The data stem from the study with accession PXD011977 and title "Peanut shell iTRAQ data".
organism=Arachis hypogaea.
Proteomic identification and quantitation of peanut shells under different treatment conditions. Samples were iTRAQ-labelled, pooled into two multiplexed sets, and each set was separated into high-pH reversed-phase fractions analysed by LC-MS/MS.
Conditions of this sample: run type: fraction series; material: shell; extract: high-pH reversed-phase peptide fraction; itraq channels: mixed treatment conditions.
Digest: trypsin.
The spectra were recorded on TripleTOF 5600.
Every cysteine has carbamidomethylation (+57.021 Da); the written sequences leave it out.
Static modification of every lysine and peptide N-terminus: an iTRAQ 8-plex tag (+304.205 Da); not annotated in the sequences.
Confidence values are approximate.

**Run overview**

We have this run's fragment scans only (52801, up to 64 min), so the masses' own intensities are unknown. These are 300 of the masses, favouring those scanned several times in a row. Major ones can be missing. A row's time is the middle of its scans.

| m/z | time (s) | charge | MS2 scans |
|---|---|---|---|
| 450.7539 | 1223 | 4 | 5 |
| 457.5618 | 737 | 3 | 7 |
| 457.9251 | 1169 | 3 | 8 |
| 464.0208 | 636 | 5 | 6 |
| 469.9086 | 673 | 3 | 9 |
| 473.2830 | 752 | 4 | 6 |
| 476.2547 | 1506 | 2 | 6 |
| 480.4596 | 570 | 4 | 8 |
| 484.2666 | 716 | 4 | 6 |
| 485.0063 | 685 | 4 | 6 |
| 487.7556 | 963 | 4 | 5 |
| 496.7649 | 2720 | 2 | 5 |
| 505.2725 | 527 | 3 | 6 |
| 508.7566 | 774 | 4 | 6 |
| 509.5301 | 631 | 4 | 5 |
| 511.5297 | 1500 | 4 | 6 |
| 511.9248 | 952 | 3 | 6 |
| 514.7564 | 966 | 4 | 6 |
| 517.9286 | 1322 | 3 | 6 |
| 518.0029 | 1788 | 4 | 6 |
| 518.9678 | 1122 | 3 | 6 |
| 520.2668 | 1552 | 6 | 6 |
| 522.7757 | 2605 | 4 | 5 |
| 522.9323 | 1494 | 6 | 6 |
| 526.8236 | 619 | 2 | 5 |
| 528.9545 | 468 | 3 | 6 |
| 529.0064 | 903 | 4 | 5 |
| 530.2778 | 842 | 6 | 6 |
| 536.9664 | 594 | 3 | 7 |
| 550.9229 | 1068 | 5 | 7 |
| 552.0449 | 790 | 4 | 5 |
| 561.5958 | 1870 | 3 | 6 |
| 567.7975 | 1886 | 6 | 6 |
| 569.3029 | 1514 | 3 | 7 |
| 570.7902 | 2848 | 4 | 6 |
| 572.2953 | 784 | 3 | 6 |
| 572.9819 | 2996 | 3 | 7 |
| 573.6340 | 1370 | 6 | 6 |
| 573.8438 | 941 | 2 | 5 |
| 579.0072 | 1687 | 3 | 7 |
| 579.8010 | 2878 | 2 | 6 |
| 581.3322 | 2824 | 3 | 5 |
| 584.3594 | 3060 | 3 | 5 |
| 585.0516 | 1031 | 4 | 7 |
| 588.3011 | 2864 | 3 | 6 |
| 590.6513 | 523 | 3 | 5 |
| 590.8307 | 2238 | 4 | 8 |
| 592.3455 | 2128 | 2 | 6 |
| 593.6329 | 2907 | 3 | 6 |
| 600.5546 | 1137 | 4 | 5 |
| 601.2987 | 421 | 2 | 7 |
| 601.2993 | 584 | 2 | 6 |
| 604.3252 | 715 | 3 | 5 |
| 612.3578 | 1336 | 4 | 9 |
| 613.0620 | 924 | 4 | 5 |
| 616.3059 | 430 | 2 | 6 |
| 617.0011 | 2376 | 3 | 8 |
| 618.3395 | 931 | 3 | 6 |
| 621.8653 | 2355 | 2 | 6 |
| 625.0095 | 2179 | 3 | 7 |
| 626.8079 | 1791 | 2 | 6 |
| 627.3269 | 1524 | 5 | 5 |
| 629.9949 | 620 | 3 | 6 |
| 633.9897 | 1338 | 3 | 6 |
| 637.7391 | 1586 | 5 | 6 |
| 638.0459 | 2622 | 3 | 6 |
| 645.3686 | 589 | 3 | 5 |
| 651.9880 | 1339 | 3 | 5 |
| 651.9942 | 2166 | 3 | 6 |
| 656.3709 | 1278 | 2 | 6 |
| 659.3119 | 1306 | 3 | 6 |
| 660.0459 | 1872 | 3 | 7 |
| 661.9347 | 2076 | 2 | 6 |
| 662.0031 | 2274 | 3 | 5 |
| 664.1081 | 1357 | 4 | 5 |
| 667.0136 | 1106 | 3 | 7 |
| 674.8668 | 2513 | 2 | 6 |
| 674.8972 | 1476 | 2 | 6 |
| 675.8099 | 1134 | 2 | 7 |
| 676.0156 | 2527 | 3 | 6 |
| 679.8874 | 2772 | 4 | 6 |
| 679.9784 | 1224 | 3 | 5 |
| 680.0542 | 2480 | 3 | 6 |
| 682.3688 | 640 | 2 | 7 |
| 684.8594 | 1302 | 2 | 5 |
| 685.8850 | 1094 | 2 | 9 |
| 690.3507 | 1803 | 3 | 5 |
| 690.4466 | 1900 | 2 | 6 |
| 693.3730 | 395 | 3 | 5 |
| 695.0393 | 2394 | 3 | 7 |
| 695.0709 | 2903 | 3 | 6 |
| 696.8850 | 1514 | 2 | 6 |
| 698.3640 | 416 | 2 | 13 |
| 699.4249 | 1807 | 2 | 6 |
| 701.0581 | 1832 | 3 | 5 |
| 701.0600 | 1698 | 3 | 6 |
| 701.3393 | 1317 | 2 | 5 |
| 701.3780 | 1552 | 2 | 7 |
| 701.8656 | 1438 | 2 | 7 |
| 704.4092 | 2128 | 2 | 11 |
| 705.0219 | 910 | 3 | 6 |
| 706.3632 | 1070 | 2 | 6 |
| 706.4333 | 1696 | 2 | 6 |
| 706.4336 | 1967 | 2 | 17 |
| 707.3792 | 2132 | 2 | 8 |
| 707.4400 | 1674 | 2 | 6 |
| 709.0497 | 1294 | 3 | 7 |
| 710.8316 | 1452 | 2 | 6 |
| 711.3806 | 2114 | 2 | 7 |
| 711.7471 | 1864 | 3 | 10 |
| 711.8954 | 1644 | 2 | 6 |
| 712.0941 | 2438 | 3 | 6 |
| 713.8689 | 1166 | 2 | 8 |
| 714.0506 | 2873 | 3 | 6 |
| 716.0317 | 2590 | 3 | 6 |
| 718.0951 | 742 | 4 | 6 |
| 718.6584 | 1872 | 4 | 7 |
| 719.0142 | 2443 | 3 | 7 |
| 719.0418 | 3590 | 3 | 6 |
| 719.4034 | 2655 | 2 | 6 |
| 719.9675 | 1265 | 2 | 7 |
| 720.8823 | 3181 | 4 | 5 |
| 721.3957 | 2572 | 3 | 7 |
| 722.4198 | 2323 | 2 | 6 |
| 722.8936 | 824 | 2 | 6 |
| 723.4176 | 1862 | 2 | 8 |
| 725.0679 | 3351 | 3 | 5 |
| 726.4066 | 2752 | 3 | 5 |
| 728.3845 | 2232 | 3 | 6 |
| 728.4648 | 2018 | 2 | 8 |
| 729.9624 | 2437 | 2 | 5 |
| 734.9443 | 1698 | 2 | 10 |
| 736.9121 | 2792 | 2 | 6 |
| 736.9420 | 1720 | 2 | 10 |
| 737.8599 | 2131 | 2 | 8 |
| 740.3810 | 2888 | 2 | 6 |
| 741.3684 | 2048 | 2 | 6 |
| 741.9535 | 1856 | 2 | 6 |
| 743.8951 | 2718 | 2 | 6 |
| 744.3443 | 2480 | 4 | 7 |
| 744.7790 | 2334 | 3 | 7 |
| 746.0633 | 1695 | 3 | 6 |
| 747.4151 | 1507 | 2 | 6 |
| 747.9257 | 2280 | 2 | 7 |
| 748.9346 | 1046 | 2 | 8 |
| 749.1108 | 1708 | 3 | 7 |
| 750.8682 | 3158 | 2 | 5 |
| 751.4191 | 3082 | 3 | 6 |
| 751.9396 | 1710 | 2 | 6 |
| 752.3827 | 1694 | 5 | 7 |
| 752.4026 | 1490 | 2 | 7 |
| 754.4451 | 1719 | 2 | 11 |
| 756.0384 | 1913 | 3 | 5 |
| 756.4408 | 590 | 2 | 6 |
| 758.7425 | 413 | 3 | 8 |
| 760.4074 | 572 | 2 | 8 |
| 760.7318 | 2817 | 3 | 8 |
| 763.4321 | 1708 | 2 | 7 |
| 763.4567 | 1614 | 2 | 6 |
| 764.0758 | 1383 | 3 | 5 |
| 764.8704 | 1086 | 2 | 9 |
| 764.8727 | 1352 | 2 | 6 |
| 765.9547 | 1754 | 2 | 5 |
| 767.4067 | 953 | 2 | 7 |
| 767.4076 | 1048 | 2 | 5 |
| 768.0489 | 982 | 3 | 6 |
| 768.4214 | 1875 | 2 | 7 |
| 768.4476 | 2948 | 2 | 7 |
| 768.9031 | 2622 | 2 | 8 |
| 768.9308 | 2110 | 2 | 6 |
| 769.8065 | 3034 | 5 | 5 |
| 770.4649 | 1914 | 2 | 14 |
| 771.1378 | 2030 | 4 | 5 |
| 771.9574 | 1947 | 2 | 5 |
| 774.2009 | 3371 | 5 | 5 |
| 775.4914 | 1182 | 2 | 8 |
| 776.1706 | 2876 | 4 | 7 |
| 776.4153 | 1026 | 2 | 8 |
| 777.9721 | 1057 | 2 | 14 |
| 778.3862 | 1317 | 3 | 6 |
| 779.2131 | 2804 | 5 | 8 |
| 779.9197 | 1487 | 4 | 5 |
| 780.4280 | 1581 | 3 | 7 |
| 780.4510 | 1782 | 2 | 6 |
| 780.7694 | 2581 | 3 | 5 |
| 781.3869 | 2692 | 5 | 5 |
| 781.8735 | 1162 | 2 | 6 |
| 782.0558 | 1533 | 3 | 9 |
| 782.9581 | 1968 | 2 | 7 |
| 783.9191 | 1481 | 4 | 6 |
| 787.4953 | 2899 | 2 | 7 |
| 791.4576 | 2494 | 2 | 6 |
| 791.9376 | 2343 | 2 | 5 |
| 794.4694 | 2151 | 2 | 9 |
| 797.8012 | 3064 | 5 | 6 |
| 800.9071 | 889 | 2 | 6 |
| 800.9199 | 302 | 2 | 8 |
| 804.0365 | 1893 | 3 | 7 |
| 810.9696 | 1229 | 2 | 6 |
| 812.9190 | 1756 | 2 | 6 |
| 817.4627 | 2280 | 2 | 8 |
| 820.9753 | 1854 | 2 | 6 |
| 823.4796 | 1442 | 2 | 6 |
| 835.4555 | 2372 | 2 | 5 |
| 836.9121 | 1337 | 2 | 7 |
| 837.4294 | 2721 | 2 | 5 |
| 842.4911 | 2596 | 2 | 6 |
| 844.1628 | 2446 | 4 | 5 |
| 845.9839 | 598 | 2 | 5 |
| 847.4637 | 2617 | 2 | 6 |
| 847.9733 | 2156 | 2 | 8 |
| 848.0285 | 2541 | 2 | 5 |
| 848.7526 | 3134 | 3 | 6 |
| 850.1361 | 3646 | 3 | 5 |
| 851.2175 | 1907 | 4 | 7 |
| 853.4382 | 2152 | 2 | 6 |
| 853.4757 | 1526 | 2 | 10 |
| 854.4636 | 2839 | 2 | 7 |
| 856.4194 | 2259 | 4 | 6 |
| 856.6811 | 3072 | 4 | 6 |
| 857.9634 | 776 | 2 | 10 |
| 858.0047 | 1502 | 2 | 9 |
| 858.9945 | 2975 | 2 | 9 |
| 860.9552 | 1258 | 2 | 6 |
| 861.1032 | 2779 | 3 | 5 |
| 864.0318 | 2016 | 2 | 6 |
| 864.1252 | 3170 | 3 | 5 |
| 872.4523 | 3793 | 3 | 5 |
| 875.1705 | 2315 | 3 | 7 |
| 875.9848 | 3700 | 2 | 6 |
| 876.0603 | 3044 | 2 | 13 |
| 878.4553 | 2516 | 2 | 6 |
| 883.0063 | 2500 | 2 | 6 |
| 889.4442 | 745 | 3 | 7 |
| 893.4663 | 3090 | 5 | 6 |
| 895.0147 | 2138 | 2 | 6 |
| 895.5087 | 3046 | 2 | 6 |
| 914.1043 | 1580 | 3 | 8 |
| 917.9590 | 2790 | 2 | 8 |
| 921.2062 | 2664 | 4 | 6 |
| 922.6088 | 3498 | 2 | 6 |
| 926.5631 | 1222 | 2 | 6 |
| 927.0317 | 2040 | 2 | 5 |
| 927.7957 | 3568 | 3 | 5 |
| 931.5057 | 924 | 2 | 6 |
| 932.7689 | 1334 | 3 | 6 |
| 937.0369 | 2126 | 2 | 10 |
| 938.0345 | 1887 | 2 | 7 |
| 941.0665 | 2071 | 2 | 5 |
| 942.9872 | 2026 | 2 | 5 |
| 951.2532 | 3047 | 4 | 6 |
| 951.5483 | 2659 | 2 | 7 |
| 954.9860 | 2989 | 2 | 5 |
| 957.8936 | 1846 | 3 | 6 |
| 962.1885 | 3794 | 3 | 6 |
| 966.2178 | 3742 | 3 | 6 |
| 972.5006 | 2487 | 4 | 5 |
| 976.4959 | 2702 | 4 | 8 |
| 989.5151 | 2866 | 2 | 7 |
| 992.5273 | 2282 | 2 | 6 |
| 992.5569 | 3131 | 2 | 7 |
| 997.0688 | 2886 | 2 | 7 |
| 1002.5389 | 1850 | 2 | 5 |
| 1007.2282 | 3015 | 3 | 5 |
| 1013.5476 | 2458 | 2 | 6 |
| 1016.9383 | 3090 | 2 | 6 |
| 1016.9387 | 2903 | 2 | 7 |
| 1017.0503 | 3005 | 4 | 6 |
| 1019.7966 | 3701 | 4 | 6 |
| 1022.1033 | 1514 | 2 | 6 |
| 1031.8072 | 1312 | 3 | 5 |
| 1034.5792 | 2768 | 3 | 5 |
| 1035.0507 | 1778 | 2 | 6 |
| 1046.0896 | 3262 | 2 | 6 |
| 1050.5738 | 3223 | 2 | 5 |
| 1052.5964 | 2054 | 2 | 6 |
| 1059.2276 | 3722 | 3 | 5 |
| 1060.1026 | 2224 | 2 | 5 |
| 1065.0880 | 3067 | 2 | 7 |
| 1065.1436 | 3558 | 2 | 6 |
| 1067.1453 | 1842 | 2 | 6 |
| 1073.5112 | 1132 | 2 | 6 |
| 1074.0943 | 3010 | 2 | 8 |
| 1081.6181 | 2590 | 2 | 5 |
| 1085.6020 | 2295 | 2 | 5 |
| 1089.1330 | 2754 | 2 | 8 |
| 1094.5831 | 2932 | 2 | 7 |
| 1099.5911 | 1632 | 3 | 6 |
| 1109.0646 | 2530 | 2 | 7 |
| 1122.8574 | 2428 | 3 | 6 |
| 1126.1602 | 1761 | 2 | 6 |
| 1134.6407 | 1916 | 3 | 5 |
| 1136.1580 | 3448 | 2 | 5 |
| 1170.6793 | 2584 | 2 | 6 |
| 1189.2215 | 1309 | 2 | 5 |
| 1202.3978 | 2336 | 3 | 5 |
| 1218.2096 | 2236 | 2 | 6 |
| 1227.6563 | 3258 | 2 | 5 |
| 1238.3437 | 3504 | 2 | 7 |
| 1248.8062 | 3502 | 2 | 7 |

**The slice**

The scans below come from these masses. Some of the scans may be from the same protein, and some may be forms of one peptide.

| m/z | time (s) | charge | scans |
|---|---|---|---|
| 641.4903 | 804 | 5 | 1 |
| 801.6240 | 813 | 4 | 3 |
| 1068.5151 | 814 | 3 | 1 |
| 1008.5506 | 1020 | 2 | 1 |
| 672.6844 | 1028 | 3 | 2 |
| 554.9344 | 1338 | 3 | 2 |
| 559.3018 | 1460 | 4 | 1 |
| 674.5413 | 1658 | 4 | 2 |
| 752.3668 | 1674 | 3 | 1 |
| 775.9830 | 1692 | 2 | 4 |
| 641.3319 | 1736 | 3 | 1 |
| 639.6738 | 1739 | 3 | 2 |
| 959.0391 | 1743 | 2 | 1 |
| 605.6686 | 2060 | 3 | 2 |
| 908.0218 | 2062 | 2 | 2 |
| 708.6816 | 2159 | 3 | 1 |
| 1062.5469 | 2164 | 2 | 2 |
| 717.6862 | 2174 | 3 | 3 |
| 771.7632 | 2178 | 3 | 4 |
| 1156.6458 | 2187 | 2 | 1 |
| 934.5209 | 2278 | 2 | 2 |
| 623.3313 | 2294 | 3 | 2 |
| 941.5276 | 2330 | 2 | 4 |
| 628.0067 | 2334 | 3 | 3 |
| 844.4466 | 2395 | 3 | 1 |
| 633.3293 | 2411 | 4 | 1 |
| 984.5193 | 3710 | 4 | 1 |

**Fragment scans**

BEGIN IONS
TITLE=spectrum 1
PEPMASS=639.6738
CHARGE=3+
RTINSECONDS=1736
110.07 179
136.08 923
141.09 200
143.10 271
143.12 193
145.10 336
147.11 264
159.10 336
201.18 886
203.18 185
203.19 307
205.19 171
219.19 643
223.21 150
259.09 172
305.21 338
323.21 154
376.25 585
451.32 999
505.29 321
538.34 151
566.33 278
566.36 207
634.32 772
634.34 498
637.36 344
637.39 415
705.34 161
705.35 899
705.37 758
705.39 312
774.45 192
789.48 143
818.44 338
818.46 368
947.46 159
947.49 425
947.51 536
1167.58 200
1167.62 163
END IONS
Peak identities:
  451.32 y1+ +K
  566.33 y2+ +D
  637.39 y3+ +A
  376.25 b1+ +A
  505.29 b2+ +E
  634.34 b3+ +E
  705.37 b4+ +A
  818.46 b5+ +I
  947.49 b6+ +E
  1167.58 b8+ +YG
  789.48 y5-H2O+
  136.08 immonium Y
  305.21 tag ion
Top hit: AEEAIEYGLADK
Match confidence: 99%
From: ATP-dependent Clp protease proteolytic subunit (Ahy_A09g042224, A0A445BF63)

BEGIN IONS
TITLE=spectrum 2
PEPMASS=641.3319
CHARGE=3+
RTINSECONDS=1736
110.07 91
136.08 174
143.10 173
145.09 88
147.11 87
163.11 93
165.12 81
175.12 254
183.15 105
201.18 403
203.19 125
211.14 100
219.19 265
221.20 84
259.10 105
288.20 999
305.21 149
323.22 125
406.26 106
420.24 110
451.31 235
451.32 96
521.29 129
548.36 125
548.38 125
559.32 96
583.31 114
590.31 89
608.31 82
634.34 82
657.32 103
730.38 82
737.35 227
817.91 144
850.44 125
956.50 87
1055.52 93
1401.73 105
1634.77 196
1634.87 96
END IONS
Peak identities:
  175.12 y1+ +R
  288.20 y2+ +L
  559.32 y4+ +RD
  1401.73 y12+
  406.26 b1+ +T
  521.29 b2+ +D
  737.35 b4+ +SE
  850.44 b5+ +L
  817.91 b12++
  657.32 y5-NH3+
  590.31 b3-H2O+
  305.21 tag ion
Top hit: TDSELVEAVDRDLR
Match confidence: 99%
From: Protoporphyrinogen oxidase (Ahy_A09g045116, A0A445BLL4)

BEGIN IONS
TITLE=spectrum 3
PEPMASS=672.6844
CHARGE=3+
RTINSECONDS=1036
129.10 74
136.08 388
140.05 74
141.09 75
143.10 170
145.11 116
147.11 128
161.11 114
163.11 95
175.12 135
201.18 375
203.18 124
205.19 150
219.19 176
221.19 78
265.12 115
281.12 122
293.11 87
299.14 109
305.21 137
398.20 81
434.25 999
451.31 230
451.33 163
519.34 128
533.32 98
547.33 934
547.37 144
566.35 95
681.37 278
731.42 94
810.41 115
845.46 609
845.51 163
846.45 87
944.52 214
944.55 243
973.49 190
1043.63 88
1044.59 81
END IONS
Peak identities:
  451.33 y1+ +K
  566.35 y2+ +D
  681.37 y3+ +D
  810.41 y4+ +E
  973.49 y5+ +Y
  434.25 b1+ +E
  547.33 b2+ +I
  731.42 b4+ +PS
  845.46 b5+ +N
  944.52 b6+ +V
  519.34 a2+
  293.11 internal-YE
  398.20 internal-PSNV
  136.08 immonium Y
  305.21 tag ion
Top hit: EIPSNVVYEDDK
Match confidence: 99%
From: HIT domain-containing protein (Ahy_A07g034535, A0A445CC42)

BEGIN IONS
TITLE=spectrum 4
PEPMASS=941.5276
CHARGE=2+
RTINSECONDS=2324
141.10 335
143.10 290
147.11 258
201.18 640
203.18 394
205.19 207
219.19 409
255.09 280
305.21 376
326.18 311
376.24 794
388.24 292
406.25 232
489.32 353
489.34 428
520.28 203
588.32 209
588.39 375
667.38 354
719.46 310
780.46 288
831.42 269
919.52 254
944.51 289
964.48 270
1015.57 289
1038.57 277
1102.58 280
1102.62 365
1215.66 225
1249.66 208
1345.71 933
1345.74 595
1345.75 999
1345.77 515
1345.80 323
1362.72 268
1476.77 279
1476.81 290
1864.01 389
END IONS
Peak identities:
  588.32 y6+
  831.42 y9+ +SGV
  944.51 y10+ +L
  1102.58 y12+ +SA
  1215.66 y13+ +L
  1362.72 y14+ +F
  1476.77 y15+ +N
  406.25 b1+ +T
  667.38 b3+ +NF
  780.46 b4+ +L
  326.18 y3-NH3+
  1345.71 y14-NH3+
  305.21 tag ion
Top hit: TNFLSALSGVGSTPAR
Match confidence: 90%
From: Pectin acetylesterase (Ahy_A01g003776, A0A445ETU5)

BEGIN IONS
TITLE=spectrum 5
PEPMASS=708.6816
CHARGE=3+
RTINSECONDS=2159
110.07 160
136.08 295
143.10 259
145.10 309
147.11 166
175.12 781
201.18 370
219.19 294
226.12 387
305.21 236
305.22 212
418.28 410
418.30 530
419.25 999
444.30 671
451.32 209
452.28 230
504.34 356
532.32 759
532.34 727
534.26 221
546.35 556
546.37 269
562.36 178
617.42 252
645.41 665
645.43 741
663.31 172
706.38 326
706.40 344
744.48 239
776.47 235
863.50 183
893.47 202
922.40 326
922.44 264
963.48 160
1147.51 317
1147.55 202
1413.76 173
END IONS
Peak identities:
  175.12 y1+ +R
  534.26 y4+ +LMD
  663.31 y5+ +E
  922.40 y7+ +MQ
  1147.51 y9+ +PQ
  419.25 b1+ +N
  532.34 b2+ +L
  645.43 b3+ +I
  776.47 b4+ +M
  863.50 b5+ +S
  504.34 a2+
  617.42 a3+
Top hit: NLIMSNPQMQELMDR
Match confidence: 99%
From: Ubiquitin domain-containing protein (Ahy_A01g003876, A0A445EU36)

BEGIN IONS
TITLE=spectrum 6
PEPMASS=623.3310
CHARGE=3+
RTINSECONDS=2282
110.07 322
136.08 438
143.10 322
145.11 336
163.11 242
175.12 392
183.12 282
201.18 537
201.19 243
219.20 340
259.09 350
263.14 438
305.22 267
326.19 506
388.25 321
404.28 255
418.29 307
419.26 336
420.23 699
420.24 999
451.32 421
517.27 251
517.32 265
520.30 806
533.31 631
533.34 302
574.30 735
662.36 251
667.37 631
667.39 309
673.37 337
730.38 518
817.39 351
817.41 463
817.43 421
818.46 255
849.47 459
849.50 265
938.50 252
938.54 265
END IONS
Peak identities:
  175.12 y1+ +R
  517.27 y5+
  574.30 y6+ +G
  673.37 y7+ +V
  730.38 y8+ +G
  817.41 y9+ +S
  520.30 b2+ +TN
  667.37 b3+ +F
  938.54 b6+ +LSA
  326.19 y3-NH3+
  849.47 b5-H2O+
Top hit: TNFLSALSGVGSSPAR
Match confidence: 99%
From: a variant or close relative of Pectin acetylesterase (Ahy_A01g003776, A0A445ETU5)

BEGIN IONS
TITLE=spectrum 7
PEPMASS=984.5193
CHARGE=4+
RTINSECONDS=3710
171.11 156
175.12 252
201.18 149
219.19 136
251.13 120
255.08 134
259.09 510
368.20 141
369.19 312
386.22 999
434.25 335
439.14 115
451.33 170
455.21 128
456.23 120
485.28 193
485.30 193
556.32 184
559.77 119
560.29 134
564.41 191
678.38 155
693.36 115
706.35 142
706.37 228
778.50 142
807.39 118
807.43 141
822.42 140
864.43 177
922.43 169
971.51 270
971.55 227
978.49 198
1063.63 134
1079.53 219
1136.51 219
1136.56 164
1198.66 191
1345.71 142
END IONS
Peak identities:
  175.12 y1+ +R
  386.22 y3+ +PN
  485.28 y4+ +V
  556.32 y5+ +A
  1198.66 y13+
  1345.71 y14+ +F
  434.25 b1+ +E
  706.37 b4+ +SGQ
  807.43 b5+ +T
  864.43 b6+ +G
  978.49 b8+ +GG
  1079.53 b9+ +T
  1136.56 b10+ +G
  369.19 y3-NH3+
  560.29 b3-H2O+
  171.11 internal-GL
Top hit: ESGQTGGGTGPLNNLAGLELLSSMFGGLGTGSLAVPNR via the M+1 peak
Match confidence: 65%
Other candidates: ESGQTGGGTGPLN(deam)NLAGLELLSSMFGGLGTGSLAVPNR, probability 15%; ESGQTGGGTGPLNN(deam)LAGLELLSSMFGGLGTGSLAVPNR, probability 10%
The 1 Da shift has two readings: isotope or deamidation.
From: Ubiquitin domain-containing protein (Ahy_A01g003876, A0A445EU36)

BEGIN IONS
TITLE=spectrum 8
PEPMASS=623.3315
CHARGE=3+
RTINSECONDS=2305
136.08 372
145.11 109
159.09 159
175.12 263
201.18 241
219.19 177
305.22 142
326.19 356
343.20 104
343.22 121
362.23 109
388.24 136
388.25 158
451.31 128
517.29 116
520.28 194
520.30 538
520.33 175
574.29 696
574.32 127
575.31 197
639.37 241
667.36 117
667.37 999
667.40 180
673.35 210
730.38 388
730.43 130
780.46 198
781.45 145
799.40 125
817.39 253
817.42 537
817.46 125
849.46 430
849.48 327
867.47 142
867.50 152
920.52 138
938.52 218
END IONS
The same precursor as scan 6 and at about the same time. Shared peaks include that scan's b2+, b3+, y1+, y6+, y7+, y8+ and y9+.
Peak identities:
  175.12 y1+ +R
  343.20 y3+ +PA
  574.29 y6+ +GSS
  673.35 y7+ +V
  730.38 y8+ +G
  817.42 y9+ +S
  520.30 b2+ +TN
  667.37 b3+ +F
  780.46 b4+ +L
  867.50 b5+ +S
  938.52 b6+ +A
  326.19 y3-NH3+
  799.40 y9-H2O+
  849.48 b5-H2O+
  920.52 b6-H2O+
  639.37 a3+
Top hit: TNFLSALSGVGSSPAR
Match confidence: 99%
From: a variant or close relative of Pectin acetylesterase (Ahy_A01g003776, A0A445ETU5)

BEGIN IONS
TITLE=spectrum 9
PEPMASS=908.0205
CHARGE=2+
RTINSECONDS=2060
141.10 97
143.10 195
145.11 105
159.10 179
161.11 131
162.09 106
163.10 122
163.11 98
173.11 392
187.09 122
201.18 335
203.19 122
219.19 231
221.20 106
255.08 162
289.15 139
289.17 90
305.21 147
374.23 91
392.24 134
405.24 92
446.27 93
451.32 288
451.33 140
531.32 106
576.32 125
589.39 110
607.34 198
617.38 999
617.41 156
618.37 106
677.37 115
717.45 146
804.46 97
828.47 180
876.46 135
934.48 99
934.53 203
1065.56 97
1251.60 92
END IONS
Peak identities:
  451.32 y1+ +K
  392.24 b1+ +S
  607.34 b4+ +SGA
  934.53 b7+ +VID
  1065.56 b8+ +M
Top hit: SSGAVIDMWIK
Match confidence: 90%
From: ATP-dependent Clp protease proteolytic subunit (Ahy_A09g042224, A0A445BF63)

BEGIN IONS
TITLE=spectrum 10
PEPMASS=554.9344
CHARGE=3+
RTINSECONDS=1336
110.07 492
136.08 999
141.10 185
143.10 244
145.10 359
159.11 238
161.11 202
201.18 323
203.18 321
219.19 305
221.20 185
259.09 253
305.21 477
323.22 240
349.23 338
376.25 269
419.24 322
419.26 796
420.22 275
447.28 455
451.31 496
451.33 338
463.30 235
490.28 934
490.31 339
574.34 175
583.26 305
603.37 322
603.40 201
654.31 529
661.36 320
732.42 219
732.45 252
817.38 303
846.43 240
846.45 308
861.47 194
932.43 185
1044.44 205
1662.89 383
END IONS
Peak identities:
  583.26 y4+
  654.31 y5+ +A
  817.38 y6+ +Y
  419.26 b1+ +N
  603.37 b3+ +AL
  732.42 b4+ +E
  846.45 b5+ +N
  136.08 immonium Y
  305.21 tag ion
Top hit: NALENYAYNMR
Match confidence: 99%
From: Heat shock cognate 70 kDa protein (Ahy_B03g068396, A0A445A9Y6)

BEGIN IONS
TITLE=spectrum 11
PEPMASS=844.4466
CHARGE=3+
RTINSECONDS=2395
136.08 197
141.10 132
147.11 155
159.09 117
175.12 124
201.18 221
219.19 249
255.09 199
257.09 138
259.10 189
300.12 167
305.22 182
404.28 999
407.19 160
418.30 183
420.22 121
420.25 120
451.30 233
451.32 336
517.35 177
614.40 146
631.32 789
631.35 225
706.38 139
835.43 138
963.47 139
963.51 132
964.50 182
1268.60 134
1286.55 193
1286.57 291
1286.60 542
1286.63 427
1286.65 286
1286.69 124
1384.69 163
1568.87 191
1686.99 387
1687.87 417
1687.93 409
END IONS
Peak identities:
  451.32 y1+ +K
  706.38 b4+
  835.43 b5+ +E
  963.47 b6+ +Q
  136.08 immonium Y
  159.09 immonium W
Top hit: GSAWEQPPPDLASYLYK via the M+1 peak
Match confidence: 55%
Other candidates: anything else, probability 45%
From: ATP-dependent Clp protease proteolytic subunit (Ahy_B01g053523, A0A445ARW4), if the peptide is right

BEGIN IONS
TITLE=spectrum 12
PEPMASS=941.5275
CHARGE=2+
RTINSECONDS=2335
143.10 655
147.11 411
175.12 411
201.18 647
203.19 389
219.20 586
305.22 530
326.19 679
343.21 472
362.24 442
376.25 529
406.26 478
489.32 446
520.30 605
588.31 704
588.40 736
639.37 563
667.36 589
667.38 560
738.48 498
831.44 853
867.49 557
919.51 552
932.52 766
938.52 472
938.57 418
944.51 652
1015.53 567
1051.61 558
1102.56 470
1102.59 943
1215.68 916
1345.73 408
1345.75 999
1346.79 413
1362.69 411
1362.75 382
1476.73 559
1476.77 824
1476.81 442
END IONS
Same precursor as scan 4 and at about the same time. Shared peaks include that scan's b1+, b3+, y6+, y10+, y12+, y13+, y14+ and y15+.
Peak identities:
  175.12 y1+ +R
  343.21 y3+ +PA
  588.31 y6+ +GST
  831.44 y9+ +SGV
  944.51 y10+ +L
  1102.59 y12+ +SA
  1215.68 y13+ +L
  1362.75 y14+ +F
  1476.77 y15+ +N
  406.26 b1+ +T
  520.30 b2+ +N
  667.38 b3+ +F
  867.49 b5+ +LS
  938.52 b6+ +A
  1051.61 b7+ +L
  326.19 y3-NH3+
  1345.73 y14-NH3+
  639.37 a3+
  932.52 p-H2O++
  305.22 tag ion
Top hit: TNFLSALSGVGSTPAR
Match confidence: 99%
From: Pectin acetylesterase (Ahy_A01g003776, A0A445ETU5)

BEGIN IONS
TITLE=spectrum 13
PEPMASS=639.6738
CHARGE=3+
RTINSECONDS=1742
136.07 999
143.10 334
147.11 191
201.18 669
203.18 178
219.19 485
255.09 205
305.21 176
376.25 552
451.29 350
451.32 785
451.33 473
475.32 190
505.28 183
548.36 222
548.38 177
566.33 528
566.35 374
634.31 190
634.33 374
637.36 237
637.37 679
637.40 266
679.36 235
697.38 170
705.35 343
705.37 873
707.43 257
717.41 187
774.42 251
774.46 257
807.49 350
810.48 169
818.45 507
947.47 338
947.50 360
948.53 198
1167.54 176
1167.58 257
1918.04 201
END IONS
The same precursor as scan 1 and at about the same time. Shared peaks include that scan's b2+, b3+, b4+, b5+, b6+, b8+, y1+ and y3+.
Peak identities:
  451.32 y1+ +K
  566.35 y2+ +D
  637.37 y3+ +A
  807.49 y5+ +GL
  376.25 b1+ +A
  505.28 b2+ +E
  634.33 b3+ +E
  705.37 b4+ +A
  818.45 b5+ +I
  947.50 b6+ +E
  1167.58 b8+ +YG
  136.07 immonium Y
Top hit: AEEAIEYGLADK
Match confidence: 99%
From: ATP-dependent Clp protease proteolytic subunit (Ahy_A09g042224, A0A445BF63)

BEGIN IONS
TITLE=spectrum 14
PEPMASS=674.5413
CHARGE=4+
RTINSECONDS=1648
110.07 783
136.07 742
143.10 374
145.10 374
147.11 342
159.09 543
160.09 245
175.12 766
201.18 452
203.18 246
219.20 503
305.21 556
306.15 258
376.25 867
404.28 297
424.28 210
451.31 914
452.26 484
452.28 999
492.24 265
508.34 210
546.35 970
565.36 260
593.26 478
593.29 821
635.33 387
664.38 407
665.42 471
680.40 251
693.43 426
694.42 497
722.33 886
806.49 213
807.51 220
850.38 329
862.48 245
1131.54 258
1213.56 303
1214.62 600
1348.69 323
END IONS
Peak identities:
  175.12 y1+ +R
  306.15 y2+ +M
  492.24 y3+ +W
  593.29 y4+ +T
  722.33 y5+ +E
  850.38 y6+ +Q
  452.28 b1+ +F
  565.36 b2+ +I
  680.40 b3+ +D
  1131.54 b7+
  424.28 a1+
  110.07 immonium H
  136.07 immonium Y
  159.09 immonium W
Top hit: FIDGCYAHCQMGTQETWMR
Match confidence: 99%
From: Pectin acetylesterase (Ahy_A01g003776, A0A445ETU5)

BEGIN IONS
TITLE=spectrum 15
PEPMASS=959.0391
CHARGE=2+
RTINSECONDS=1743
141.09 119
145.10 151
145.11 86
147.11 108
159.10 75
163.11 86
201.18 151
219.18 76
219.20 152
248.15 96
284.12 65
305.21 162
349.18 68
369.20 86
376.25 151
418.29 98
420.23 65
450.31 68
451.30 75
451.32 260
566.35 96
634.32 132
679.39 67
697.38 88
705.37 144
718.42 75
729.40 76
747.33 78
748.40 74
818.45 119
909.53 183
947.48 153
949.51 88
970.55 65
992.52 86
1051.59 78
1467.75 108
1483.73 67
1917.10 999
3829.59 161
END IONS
Same neutral mass as scan 1, at another charge and at about the same time. The peaks in common include that scan's b1+, b4+, b5+, b6+, y1+ and y2+.
Peak identities:
  451.32 y1+ +K
  566.35 y2+ +D
  970.55 y6+
  376.25 b1+ +A
  634.32 b3+ +EE
  705.37 b4+ +A
  818.45 b5+ +I
  947.48 b6+ +E
  305.21 tag ion
Top hit: AEEAIEYGLADK
Match confidence: 99%
From: ATP-dependent Clp protease proteolytic subunit (Ahy_A09g042224, A0A445BF63)

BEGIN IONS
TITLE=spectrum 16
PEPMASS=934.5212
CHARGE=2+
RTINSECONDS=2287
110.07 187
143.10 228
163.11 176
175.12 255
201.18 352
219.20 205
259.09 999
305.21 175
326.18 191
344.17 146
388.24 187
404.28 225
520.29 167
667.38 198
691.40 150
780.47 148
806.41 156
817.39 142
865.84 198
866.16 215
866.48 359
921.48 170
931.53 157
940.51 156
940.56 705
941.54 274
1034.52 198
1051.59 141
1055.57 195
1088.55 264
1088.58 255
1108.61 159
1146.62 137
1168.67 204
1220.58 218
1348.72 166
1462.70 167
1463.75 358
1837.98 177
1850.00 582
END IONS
Peak identities:
  175.12 y1+ +R
  1088.58 y12+
  1348.72 y14+ +FL
  667.38 b3+ +TNF
  1051.59 b7+
  326.18 y3-NH3+
  921.48 b6-NH3+
  305.21 tag ion
Top hit: TNFLSALSGVGSSPAR
Match confidence: 90%
From: a variant or close relative of Pectin acetylesterase (Ahy_A01g003776, A0A445ETU5)

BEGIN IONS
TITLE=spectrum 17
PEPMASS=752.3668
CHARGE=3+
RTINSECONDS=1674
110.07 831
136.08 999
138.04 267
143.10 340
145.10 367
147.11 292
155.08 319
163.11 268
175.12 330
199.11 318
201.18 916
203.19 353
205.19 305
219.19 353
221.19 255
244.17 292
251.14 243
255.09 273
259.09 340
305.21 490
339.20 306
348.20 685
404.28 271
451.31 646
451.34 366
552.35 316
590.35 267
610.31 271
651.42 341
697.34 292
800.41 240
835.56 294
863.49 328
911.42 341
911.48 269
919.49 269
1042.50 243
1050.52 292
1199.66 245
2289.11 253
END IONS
Peak identities:
  175.12 y1+ +R
  919.49 y9+
  1050.52 y10+ +M
  251.14 y5-H2O++
  110.07 immonium H
  136.08 immonium Y
  305.21 tag ion
Top hit: YVGEPMSHMESIASSAVR
Match confidence: 60%
Other candidates: anything else, probability 40%
From: Pyruvate kinase (Ahy_B02g059973, A0A445AHK9), if the peptide is right

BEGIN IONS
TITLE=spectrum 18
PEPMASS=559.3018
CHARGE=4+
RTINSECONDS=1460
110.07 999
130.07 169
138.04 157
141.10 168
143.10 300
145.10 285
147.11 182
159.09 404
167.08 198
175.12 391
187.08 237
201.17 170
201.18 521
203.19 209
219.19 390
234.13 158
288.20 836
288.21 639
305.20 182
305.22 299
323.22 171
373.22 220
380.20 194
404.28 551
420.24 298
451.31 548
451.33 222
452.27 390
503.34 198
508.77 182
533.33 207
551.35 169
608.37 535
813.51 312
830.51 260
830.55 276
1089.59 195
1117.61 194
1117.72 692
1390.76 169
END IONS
Peak identities: -
Top hit: not identified

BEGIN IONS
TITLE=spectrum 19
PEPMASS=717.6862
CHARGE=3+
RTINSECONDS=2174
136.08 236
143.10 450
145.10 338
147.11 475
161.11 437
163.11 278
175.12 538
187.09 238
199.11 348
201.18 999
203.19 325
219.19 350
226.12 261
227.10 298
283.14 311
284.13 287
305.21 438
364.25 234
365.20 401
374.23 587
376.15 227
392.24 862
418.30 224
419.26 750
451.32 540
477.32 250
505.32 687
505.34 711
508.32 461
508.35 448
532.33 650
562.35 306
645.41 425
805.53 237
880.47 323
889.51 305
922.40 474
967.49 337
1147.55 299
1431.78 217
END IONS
Peak identities:
  175.12 y1+ +R
  922.40 y7+
  1147.55 y9+ +PQ
  419.26 b1+ +N
  532.33 b2+ +L
  645.41 b3+ +I
  305.21 tag ion
Top hit: NLIMNNPQMQELMDR
Match confidence: 90%
From: a variant or close relative of Ubiquitin domain-containing protein (Ahy_A01g003876, A0A445EU36)

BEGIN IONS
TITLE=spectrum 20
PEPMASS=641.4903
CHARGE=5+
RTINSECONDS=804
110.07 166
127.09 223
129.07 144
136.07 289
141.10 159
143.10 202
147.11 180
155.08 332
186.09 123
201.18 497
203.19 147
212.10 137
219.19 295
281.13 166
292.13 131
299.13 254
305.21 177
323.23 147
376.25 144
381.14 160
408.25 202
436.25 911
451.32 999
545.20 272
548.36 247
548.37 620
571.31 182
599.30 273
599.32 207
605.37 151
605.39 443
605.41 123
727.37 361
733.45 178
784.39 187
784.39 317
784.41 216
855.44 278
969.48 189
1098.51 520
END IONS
Peak identities:
  451.32 y1+ +K
  548.37 y2+ +P
  605.39 y3+ +G
  733.45 y5+ +GA
  436.25 b1+ +M
  599.32 b2+ +Y
  727.37 b3+ +Q
  784.39 b4+ +G
  855.44 b5+ +A
  969.48 b7+ +GG
  1098.51 b8+ +E
  408.25 a1+
  571.31 a2+
  127.09 internal-PG-CO
  129.07 internal-GA
  155.08 internal-PG
  186.09 internal-QG
  212.10 internal-PGG
  292.13 internal-YQ
  299.13 internal-PGGS
  545.20 internal-PGGSMD
  136.07 immonium Y
Top hit: MYQGAGGEPGGSMDEDGPAAGSGSGAGPK
Match confidence: 90%
From: Heat shock cognate 70 kDa protein (Ahy_B03g068396, A0A445A9Y6)

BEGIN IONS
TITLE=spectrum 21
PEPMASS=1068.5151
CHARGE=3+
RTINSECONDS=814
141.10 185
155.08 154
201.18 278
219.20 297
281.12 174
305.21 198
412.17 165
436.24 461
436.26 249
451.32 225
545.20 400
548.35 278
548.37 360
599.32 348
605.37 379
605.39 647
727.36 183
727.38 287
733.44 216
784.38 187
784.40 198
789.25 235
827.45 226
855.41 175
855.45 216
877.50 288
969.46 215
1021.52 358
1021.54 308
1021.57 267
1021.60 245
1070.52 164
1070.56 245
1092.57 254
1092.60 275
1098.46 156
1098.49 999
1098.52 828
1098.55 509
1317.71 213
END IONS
The same neutral mass as scan 20, at another charge and at about the same time. Recurring here: that scan's b2+, b3+, b4+, b8+, y1+, y2+, y3+ and y5+.
Peak identities:
  451.32 y1+ +K
  548.37 y2+ +P
  605.39 y3+ +G
  733.44 y5+ +GA
  877.50 y7+ +GS
  1021.57 y9+ +GS
  1092.60 y10+ +A
  1317.71 y13+ +GPA
  599.32 b2+ +MY
  727.38 b3+ +Q
  784.40 b4+ +G
  969.46 b7+ +AGG
  1098.52 b8+ +E
  1070.52 a8+
  545.20 internal-PGGSMD
  305.21 tag ion
Top hit: MYQGAGGEPGGSMDEDGPAAGSGSGAGPK
Match confidence: 90%
From: Heat shock cognate 70 kDa protein (Ahy_B03g068396, A0A445A9Y6)

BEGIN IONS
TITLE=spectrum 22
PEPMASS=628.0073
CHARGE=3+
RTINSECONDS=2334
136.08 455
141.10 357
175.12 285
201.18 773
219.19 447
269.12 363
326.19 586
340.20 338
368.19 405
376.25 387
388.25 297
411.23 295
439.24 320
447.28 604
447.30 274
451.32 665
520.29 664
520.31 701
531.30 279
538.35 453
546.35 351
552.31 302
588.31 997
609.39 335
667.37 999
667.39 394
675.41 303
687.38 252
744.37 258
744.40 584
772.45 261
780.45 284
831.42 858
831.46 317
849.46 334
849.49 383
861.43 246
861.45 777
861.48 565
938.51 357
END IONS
The same neutral mass as scan 12, in a different charge state and at about the same time. Recurring here: that scan's b3+, b6+, y1+, y6+ and y9+.
Peak identities:
  175.12 y1+ +R
  531.30 y5+
  588.31 y6+ +G
  687.38 y7+ +V
  744.40 y8+ +G
  831.42 y9+ +S
  520.31 b2+ +TN
  667.37 b3+ +F
  780.45 b4+ +L
  938.51 b6+ +SA
  326.19 y3-NH3+
  849.46 b5-H2O+
Top hit: TNFLSALSGVGSTPAR
Match confidence: 99%
From: Pectin acetylesterase (Ahy_A01g003776, A0A445ETU5)

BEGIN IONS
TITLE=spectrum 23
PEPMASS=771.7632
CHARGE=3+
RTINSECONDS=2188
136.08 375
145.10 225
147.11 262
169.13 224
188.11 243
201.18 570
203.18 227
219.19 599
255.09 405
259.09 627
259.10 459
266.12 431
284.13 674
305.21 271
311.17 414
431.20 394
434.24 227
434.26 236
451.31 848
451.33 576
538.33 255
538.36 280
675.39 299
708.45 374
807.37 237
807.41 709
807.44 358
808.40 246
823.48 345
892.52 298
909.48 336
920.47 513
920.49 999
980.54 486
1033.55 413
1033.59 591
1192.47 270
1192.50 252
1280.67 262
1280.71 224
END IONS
Peak identities:
  538.36 y2+ +SK
  708.45 y4+ +GL
  823.48 y5+ +N(deam)
  1280.71 y9+
  434.26 b1+ +E
  807.41 b5+
  920.49 b6+ +L
  1033.59 b7+ +L
  311.17 internal-PVN
Top hit: EATSNLLPVNFN(deam)GLSK
Match confidence: 85%
Other candidates: anything else, probability 15%
From: Pyruvate kinase (Ahy_B02g059973, A0A445AHK9)

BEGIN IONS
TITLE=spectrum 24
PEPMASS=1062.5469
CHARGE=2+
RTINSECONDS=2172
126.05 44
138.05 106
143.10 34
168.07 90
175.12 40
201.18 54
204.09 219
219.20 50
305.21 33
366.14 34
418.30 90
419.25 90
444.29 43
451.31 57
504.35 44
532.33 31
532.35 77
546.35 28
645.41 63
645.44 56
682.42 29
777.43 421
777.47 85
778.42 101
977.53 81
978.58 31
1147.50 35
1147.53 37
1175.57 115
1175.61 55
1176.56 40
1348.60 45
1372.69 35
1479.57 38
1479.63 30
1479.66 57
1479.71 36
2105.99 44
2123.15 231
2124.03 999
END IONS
The same neutral mass as scan 5, in a different charge state and at about the same time. Recurring here: that scan's b1+, b2+, y1+ and y9+.
Peak identities:
  175.12 y1+ +R
  1147.53 y9+
  1348.60 y11+ +SN
  1479.63 y12+ +M
  419.25 b1+ +N
  532.35 b2+ +L
  645.41 b3+ +I
  977.53 b6+ +MSN
  504.35 a2+
  2124.03 p+
Top hit: NLIMSNPQMQELMDR
Match confidence: 90%
From: Ubiquitin domain-containing protein (Ahy_A01g003876, A0A445EU36)

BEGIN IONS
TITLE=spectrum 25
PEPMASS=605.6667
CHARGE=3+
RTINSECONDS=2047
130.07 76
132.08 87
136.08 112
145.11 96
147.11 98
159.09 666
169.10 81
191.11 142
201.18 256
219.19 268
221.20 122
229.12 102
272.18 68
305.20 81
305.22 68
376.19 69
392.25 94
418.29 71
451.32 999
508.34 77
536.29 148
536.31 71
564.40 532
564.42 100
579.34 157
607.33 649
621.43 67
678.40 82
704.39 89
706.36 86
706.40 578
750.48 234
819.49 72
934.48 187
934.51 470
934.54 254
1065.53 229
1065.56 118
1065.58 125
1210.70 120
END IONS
Same neutral mass as scan 9, at another charge and at about the same time. The peaks in common include that scan's b1+, b4+, b7+, b8+ and y1+.
Peak identities:
  451.32 y1+ +K
  564.40 y2+ +I
  750.48 y3+ +W
  392.25 b1+ +S
  536.29 b3+ +SG
  607.33 b4+ +A
  706.40 b5+ +V
  819.49 b6+ +I
  934.51 b7+ +D
  1065.56 b8+ +M
  579.34 a4+
  159.09 immonium W
Top hit: SSGAVIDMWIK
Match confidence: 99%
From: ATP-dependent Clp protease proteolytic subunit (Ahy_A09g042224, A0A445BF63)

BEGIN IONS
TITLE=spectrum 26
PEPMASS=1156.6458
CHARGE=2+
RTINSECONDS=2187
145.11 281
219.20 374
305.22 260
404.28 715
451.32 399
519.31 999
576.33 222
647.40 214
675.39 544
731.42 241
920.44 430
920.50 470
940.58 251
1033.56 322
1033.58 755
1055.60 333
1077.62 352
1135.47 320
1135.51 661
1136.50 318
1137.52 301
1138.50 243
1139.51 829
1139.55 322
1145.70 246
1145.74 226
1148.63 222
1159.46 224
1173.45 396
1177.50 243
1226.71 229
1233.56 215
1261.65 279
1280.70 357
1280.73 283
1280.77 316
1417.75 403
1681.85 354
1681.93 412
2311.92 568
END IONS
Peak identities:
  451.32 y1+ +K
  920.50 b6+
  1033.58 b7+ +L
Top hit: EATSNLLPVNFNGLSK
Match confidence: 60%
Other candidates: anything else, probability 40%
From: Pyruvate kinase (Ahy_B02g059973, A0A445AHK9), if the peptide is right

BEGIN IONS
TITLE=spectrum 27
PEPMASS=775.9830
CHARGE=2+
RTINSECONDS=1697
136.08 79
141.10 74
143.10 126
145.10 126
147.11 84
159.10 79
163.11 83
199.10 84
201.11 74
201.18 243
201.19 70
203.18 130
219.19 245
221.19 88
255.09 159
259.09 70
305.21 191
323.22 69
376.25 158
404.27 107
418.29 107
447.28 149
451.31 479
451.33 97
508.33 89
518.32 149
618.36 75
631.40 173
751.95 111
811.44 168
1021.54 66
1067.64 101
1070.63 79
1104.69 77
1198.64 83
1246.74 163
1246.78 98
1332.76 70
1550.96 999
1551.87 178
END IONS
Peak identities:
  451.31 y1+ +K
  1104.69 y7+
  376.25 b1+ +A
  447.28 b2+ +A
  518.32 b3+ +A
  631.40 b4+ +L
  508.33 y6-H2O++
  1550.96 p+
  305.21 tag ion
Top hit: AAALLQLDK
Match confidence: 90%
From: Uncharacterized protein (Ahy_A02g008350, A0A445EE91)

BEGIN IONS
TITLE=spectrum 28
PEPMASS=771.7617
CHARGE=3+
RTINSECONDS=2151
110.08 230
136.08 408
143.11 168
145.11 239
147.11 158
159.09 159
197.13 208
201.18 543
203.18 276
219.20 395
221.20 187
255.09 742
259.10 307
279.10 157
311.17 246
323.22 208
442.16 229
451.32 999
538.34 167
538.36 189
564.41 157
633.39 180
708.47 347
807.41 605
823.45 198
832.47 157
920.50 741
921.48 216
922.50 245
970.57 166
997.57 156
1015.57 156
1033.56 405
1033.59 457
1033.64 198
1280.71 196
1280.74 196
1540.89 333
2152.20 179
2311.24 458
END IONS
Same precursor as scan 23. Shared peaks include that scan's b5+, b6+, b7+, y2+, y4+ and y9+.
Peak identities:
  451.32 y1+ +K
  538.36 y2+ +S
  708.47 y4+ +GL
  970.57 y6+ +FN(deam)
  1280.71 y9+ +PVN
  807.41 b5+
  920.50 b6+ +L
  1033.59 b7+ +L
  1015.57 b7-H2O+
  311.17 internal-PVN
Top hit: EATSNLLPVNFN(deam)GLSK
Match confidence: 80%
Other candidates: anything else, probability 20%
From: Pyruvate kinase (Ahy_B02g059973, A0A445AHK9), if the peptide is right

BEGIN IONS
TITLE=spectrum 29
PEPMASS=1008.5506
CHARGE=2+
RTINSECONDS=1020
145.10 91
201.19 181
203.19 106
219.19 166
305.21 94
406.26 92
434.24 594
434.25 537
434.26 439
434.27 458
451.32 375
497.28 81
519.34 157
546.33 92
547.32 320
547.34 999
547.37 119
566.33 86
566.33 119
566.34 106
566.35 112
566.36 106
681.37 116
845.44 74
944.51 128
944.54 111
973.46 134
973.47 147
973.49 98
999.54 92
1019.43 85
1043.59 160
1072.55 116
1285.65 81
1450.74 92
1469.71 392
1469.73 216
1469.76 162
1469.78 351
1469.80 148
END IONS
The same neutral mass as scan 3, in a different charge state and at about the same time. The peaks in common include that scan's b1+, b2+, b6+, y1+, y2+, y3+ and y5+.
Peak identities:
  451.32 y1+ +K
  566.34 y2+ +D
  681.37 y3+ +D
  973.47 y5+ +YE
  1072.55 y6+ +V
  1285.65 y8+ +NV
  1469.76 y10+ +PS
  434.26 b1+ +E
  547.34 b2+ +I
  944.54 b6+
  1043.59 b7+ +V
  1450.74 b10+ +YED
  406.26 a1+
  519.34 a2+
  999.54 p-H2O++
Top hit: EIPSNVVYEDDK
Match confidence: 99%
From: HIT domain-containing protein (Ahy_A07g034535, A0A445CC42)

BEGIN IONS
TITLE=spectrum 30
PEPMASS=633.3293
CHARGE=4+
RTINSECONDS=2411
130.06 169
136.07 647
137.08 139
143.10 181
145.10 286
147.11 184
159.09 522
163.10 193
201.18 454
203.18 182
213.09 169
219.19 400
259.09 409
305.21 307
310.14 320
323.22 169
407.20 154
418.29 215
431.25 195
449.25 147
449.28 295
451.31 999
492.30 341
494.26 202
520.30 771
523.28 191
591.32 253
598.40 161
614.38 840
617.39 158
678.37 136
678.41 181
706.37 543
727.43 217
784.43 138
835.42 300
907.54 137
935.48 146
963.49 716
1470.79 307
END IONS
Peak identities:
  451.31 y1+ +K
  614.38 y2+ +Y
  1470.79 y10+
  784.43 y11++ +P
  520.30 b3+ +GSA
  706.37 b4+ +W
  835.42 b5+ +E
  963.49 b6+ +Q
  678.37 y9-H2O++
  431.25 b2-H2O+
  492.30 a3+
  935.48 a6+
  310.14 internal-PPD
  136.07 immonium Y
  159.09 immonium W
  305.21 tag ion
Top hit: GSAWEQPPPDLASYLYK
Match confidence: 90%
From: ATP-dependent Clp protease proteolytic subunit (Ahy_B01g053523, A0A445ARW4)

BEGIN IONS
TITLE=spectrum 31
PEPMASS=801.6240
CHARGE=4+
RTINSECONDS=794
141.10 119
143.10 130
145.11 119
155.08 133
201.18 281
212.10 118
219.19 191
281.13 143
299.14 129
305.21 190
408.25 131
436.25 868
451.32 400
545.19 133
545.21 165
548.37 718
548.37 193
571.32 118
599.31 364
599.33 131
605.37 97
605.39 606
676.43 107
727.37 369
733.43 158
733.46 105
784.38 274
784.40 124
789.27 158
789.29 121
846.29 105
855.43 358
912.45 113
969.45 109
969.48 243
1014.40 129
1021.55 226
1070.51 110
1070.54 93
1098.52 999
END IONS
Same neutral mass as scan 20, at another charge and at about the same time. Recurring here: that scan's b4+, b5+, b7+, b8+, y1+, y2+, y3+ and y5+.
Peak identities:
  451.32 y1+ +K
  548.37 y2+ +P
  605.39 y3+ +G
  676.43 y4+ +A
  733.46 y5+ +G
  1021.55 y9+
  436.25 b1+ +M
  599.31 b2+ +Y
  727.37 b3+ +Q
  784.40 b4+ +G
  855.43 b5+ +A
  912.45 b6+ +G
  969.48 b7+ +G
  1098.52 b8+ +E
  408.25 a1+
  571.32 a2+
  155.08 internal-PG
  212.10 internal-PGG
  299.14 internal-PGGS
  305.21 tag ion
Top hit: MYQGAGGEPGGSMDEDGPAAGSGSGAGPK
Match confidence: 99%
From: Heat shock cognate 70 kDa protein (Ahy_B03g068396, A0A445A9Y6)

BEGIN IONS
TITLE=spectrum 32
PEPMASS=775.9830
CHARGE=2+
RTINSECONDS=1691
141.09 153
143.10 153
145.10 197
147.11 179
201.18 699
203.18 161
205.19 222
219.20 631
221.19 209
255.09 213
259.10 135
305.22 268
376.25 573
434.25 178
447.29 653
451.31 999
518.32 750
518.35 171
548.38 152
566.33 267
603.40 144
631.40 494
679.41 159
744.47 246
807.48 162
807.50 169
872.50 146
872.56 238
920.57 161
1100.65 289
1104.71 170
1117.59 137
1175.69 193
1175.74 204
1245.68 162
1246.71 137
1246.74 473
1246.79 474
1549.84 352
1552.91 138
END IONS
Same precursor as scan 27 and at about the same time. The peaks in common include scan 27's b1+, b2+, b3+, b4+, y1+ and y7+.
Peak identities:
  451.31 y1+ +K
  566.33 y2+ +D
  807.48 y4+ +QL
  920.57 y5+ +L
  1104.71 y7+ +AL
  1175.74 y8+ +A
  376.25 b1+ +A
  447.29 b2+ +A
  518.32 b3+ +A
  631.40 b4+ +L
  872.56 b6+ +LQ
  1100.65 b8+ +LD
Top hit: AAALLQLDK
Match confidence: 99%
From: Uncharacterized protein (Ahy_A02g008350, A0A445EE91)

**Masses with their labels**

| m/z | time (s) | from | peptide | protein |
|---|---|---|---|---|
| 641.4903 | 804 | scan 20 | MYQGAGGEPGGSMDEDGPAAGSGSGAGPK | Heat shock cognate 70 kDa protein (A0A445A9Y6) |
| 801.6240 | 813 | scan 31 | MYQGAGGEPGGSMDEDGPAAGSGSGAGPK | Heat shock cognate 70 kDa protein (A0A445A9Y6) |
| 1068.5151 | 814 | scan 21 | MYQGAGGEPGGSMDEDGPAAGSGSGAGPK | Heat shock cognate 70 kDa protein (A0A445A9Y6) |
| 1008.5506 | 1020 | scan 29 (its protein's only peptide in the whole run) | EIPSNVVYEDDK | HIT domain-containing protein (A0A445CC42) (rests on one peptide) |
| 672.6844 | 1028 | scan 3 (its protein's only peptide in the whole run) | EIPSNVVYEDDK | HIT domain-containing protein (A0A445CC42) (rests on one peptide) |
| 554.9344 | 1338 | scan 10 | NALENYAYNMR | Heat shock cognate 70 kDa protein (A0A445A9Y6) |
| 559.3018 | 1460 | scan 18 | unassigned | - |
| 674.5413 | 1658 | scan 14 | FIDGCYAHCQMGTQETWMR | Pectin acetylesterase (A0A445ETU5) |
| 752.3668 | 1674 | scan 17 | YVGEPMSHMESIASSAVR (uncertain) | Pyruvate kinase (A0A445AHK9), if the peptide is right |
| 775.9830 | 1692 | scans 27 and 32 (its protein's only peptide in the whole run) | AAALLQLDK | Uncharacterized protein (A0A445EE91) (rests on one peptide) |
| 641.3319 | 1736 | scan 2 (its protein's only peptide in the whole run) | TDSELVEAVDRDLR | Protoporphyrinogen oxidase (A0A445BLL4) (rests on one peptide) |
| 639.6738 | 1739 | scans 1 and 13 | AEEAIEYGLADK | ATP-dependent Clp protease proteolytic subunit (A0A445BF63) |
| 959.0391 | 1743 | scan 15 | AEEAIEYGLADK | ATP-dependent Clp protease proteolytic subunit (A0A445BF63) |
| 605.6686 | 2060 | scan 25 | SSGAVIDMWIK | ATP-dependent Clp protease proteolytic subunit (A0A445BF63) |
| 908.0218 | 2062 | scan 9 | SSGAVIDMWIK | ATP-dependent Clp protease proteolytic subunit (A0A445BF63) |
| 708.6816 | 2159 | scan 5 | NLIMSNPQMQELMDR | Ubiquitin domain-containing protein (A0A445EU36) |
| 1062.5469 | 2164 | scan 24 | NLIMSNPQMQELMDR | Ubiquitin domain-containing protein (A0A445EU36) |
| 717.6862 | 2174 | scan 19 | NLIMNNPQMQELMDR | a variant or close relative of Ubiquitin domain-containing protein (A0A445EU36) |
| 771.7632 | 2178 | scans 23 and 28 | EATSNLLPVNFN(deam)GLSK | Pyruvate kinase (A0A445AHK9) |
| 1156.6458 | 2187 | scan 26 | EATSNLLPVNFNGLSK (uncertain) | Pyruvate kinase (A0A445AHK9), if the peptide is right |
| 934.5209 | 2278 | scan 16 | TNFLSALSGVGSSPAR | a variant or close relative of Pectin acetylesterase (A0A445ETU5) |
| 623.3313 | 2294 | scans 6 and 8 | TNFLSALSGVGSSPAR | a variant or close relative of Pectin acetylesterase (A0A445ETU5) |
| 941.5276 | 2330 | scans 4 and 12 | TNFLSALSGVGSTPAR | Pectin acetylesterase (A0A445ETU5) |
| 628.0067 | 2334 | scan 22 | TNFLSALSGVGSTPAR | Pectin acetylesterase (A0A445ETU5) |
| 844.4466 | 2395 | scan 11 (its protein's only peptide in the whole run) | GSAWEQPPPDLASYLYK via the M+1 peak (uncertain) | ATP-dependent Clp protease proteolytic subunit (A0A445ARW4), if the peptide is right (rests on one peptide) |
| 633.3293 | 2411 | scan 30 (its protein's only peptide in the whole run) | GSAWEQPPPDLASYLYK | ATP-dependent Clp protease proteolytic subunit (A0A445ARW4) (rests on one peptide) |
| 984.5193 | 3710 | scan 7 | ESGQTGGGTGPLNNLAGLELLSSMFGGLGTGSLAVPNR via the M+1 peak (uncertain) | Ubiquitin domain-containing protein (A0A445EU36) |

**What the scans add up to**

- Scans 1, 9, 13, 15 and 25: 2 peptides of ATP-dependent Clp protease proteolytic subunit (Ahy_A09g042224, A0A445BF63). These scans cover residues 287-297 and 335-346 of its 386 residues.
- Scans 4, 6, 8, 12, 14, 16 and 22: 3 peptides of Pectin acetylesterase (Ahy_A01g003776, A0A445ETU5) or of its close relatives.
- Scans 5, 7, 19 and 24: 3 peptides of Ubiquitin domain-containing protein (Ahy_A01g003876, A0A445EU36) or of its close relatives.
- Scans 10, 20, 21 and 31: 2 peptides of Heat shock cognate 70 kDa protein (Ahy_B03g068396, A0A445A9Y6). These scans cover residues 554-564 and 624-652 of its 657 residues.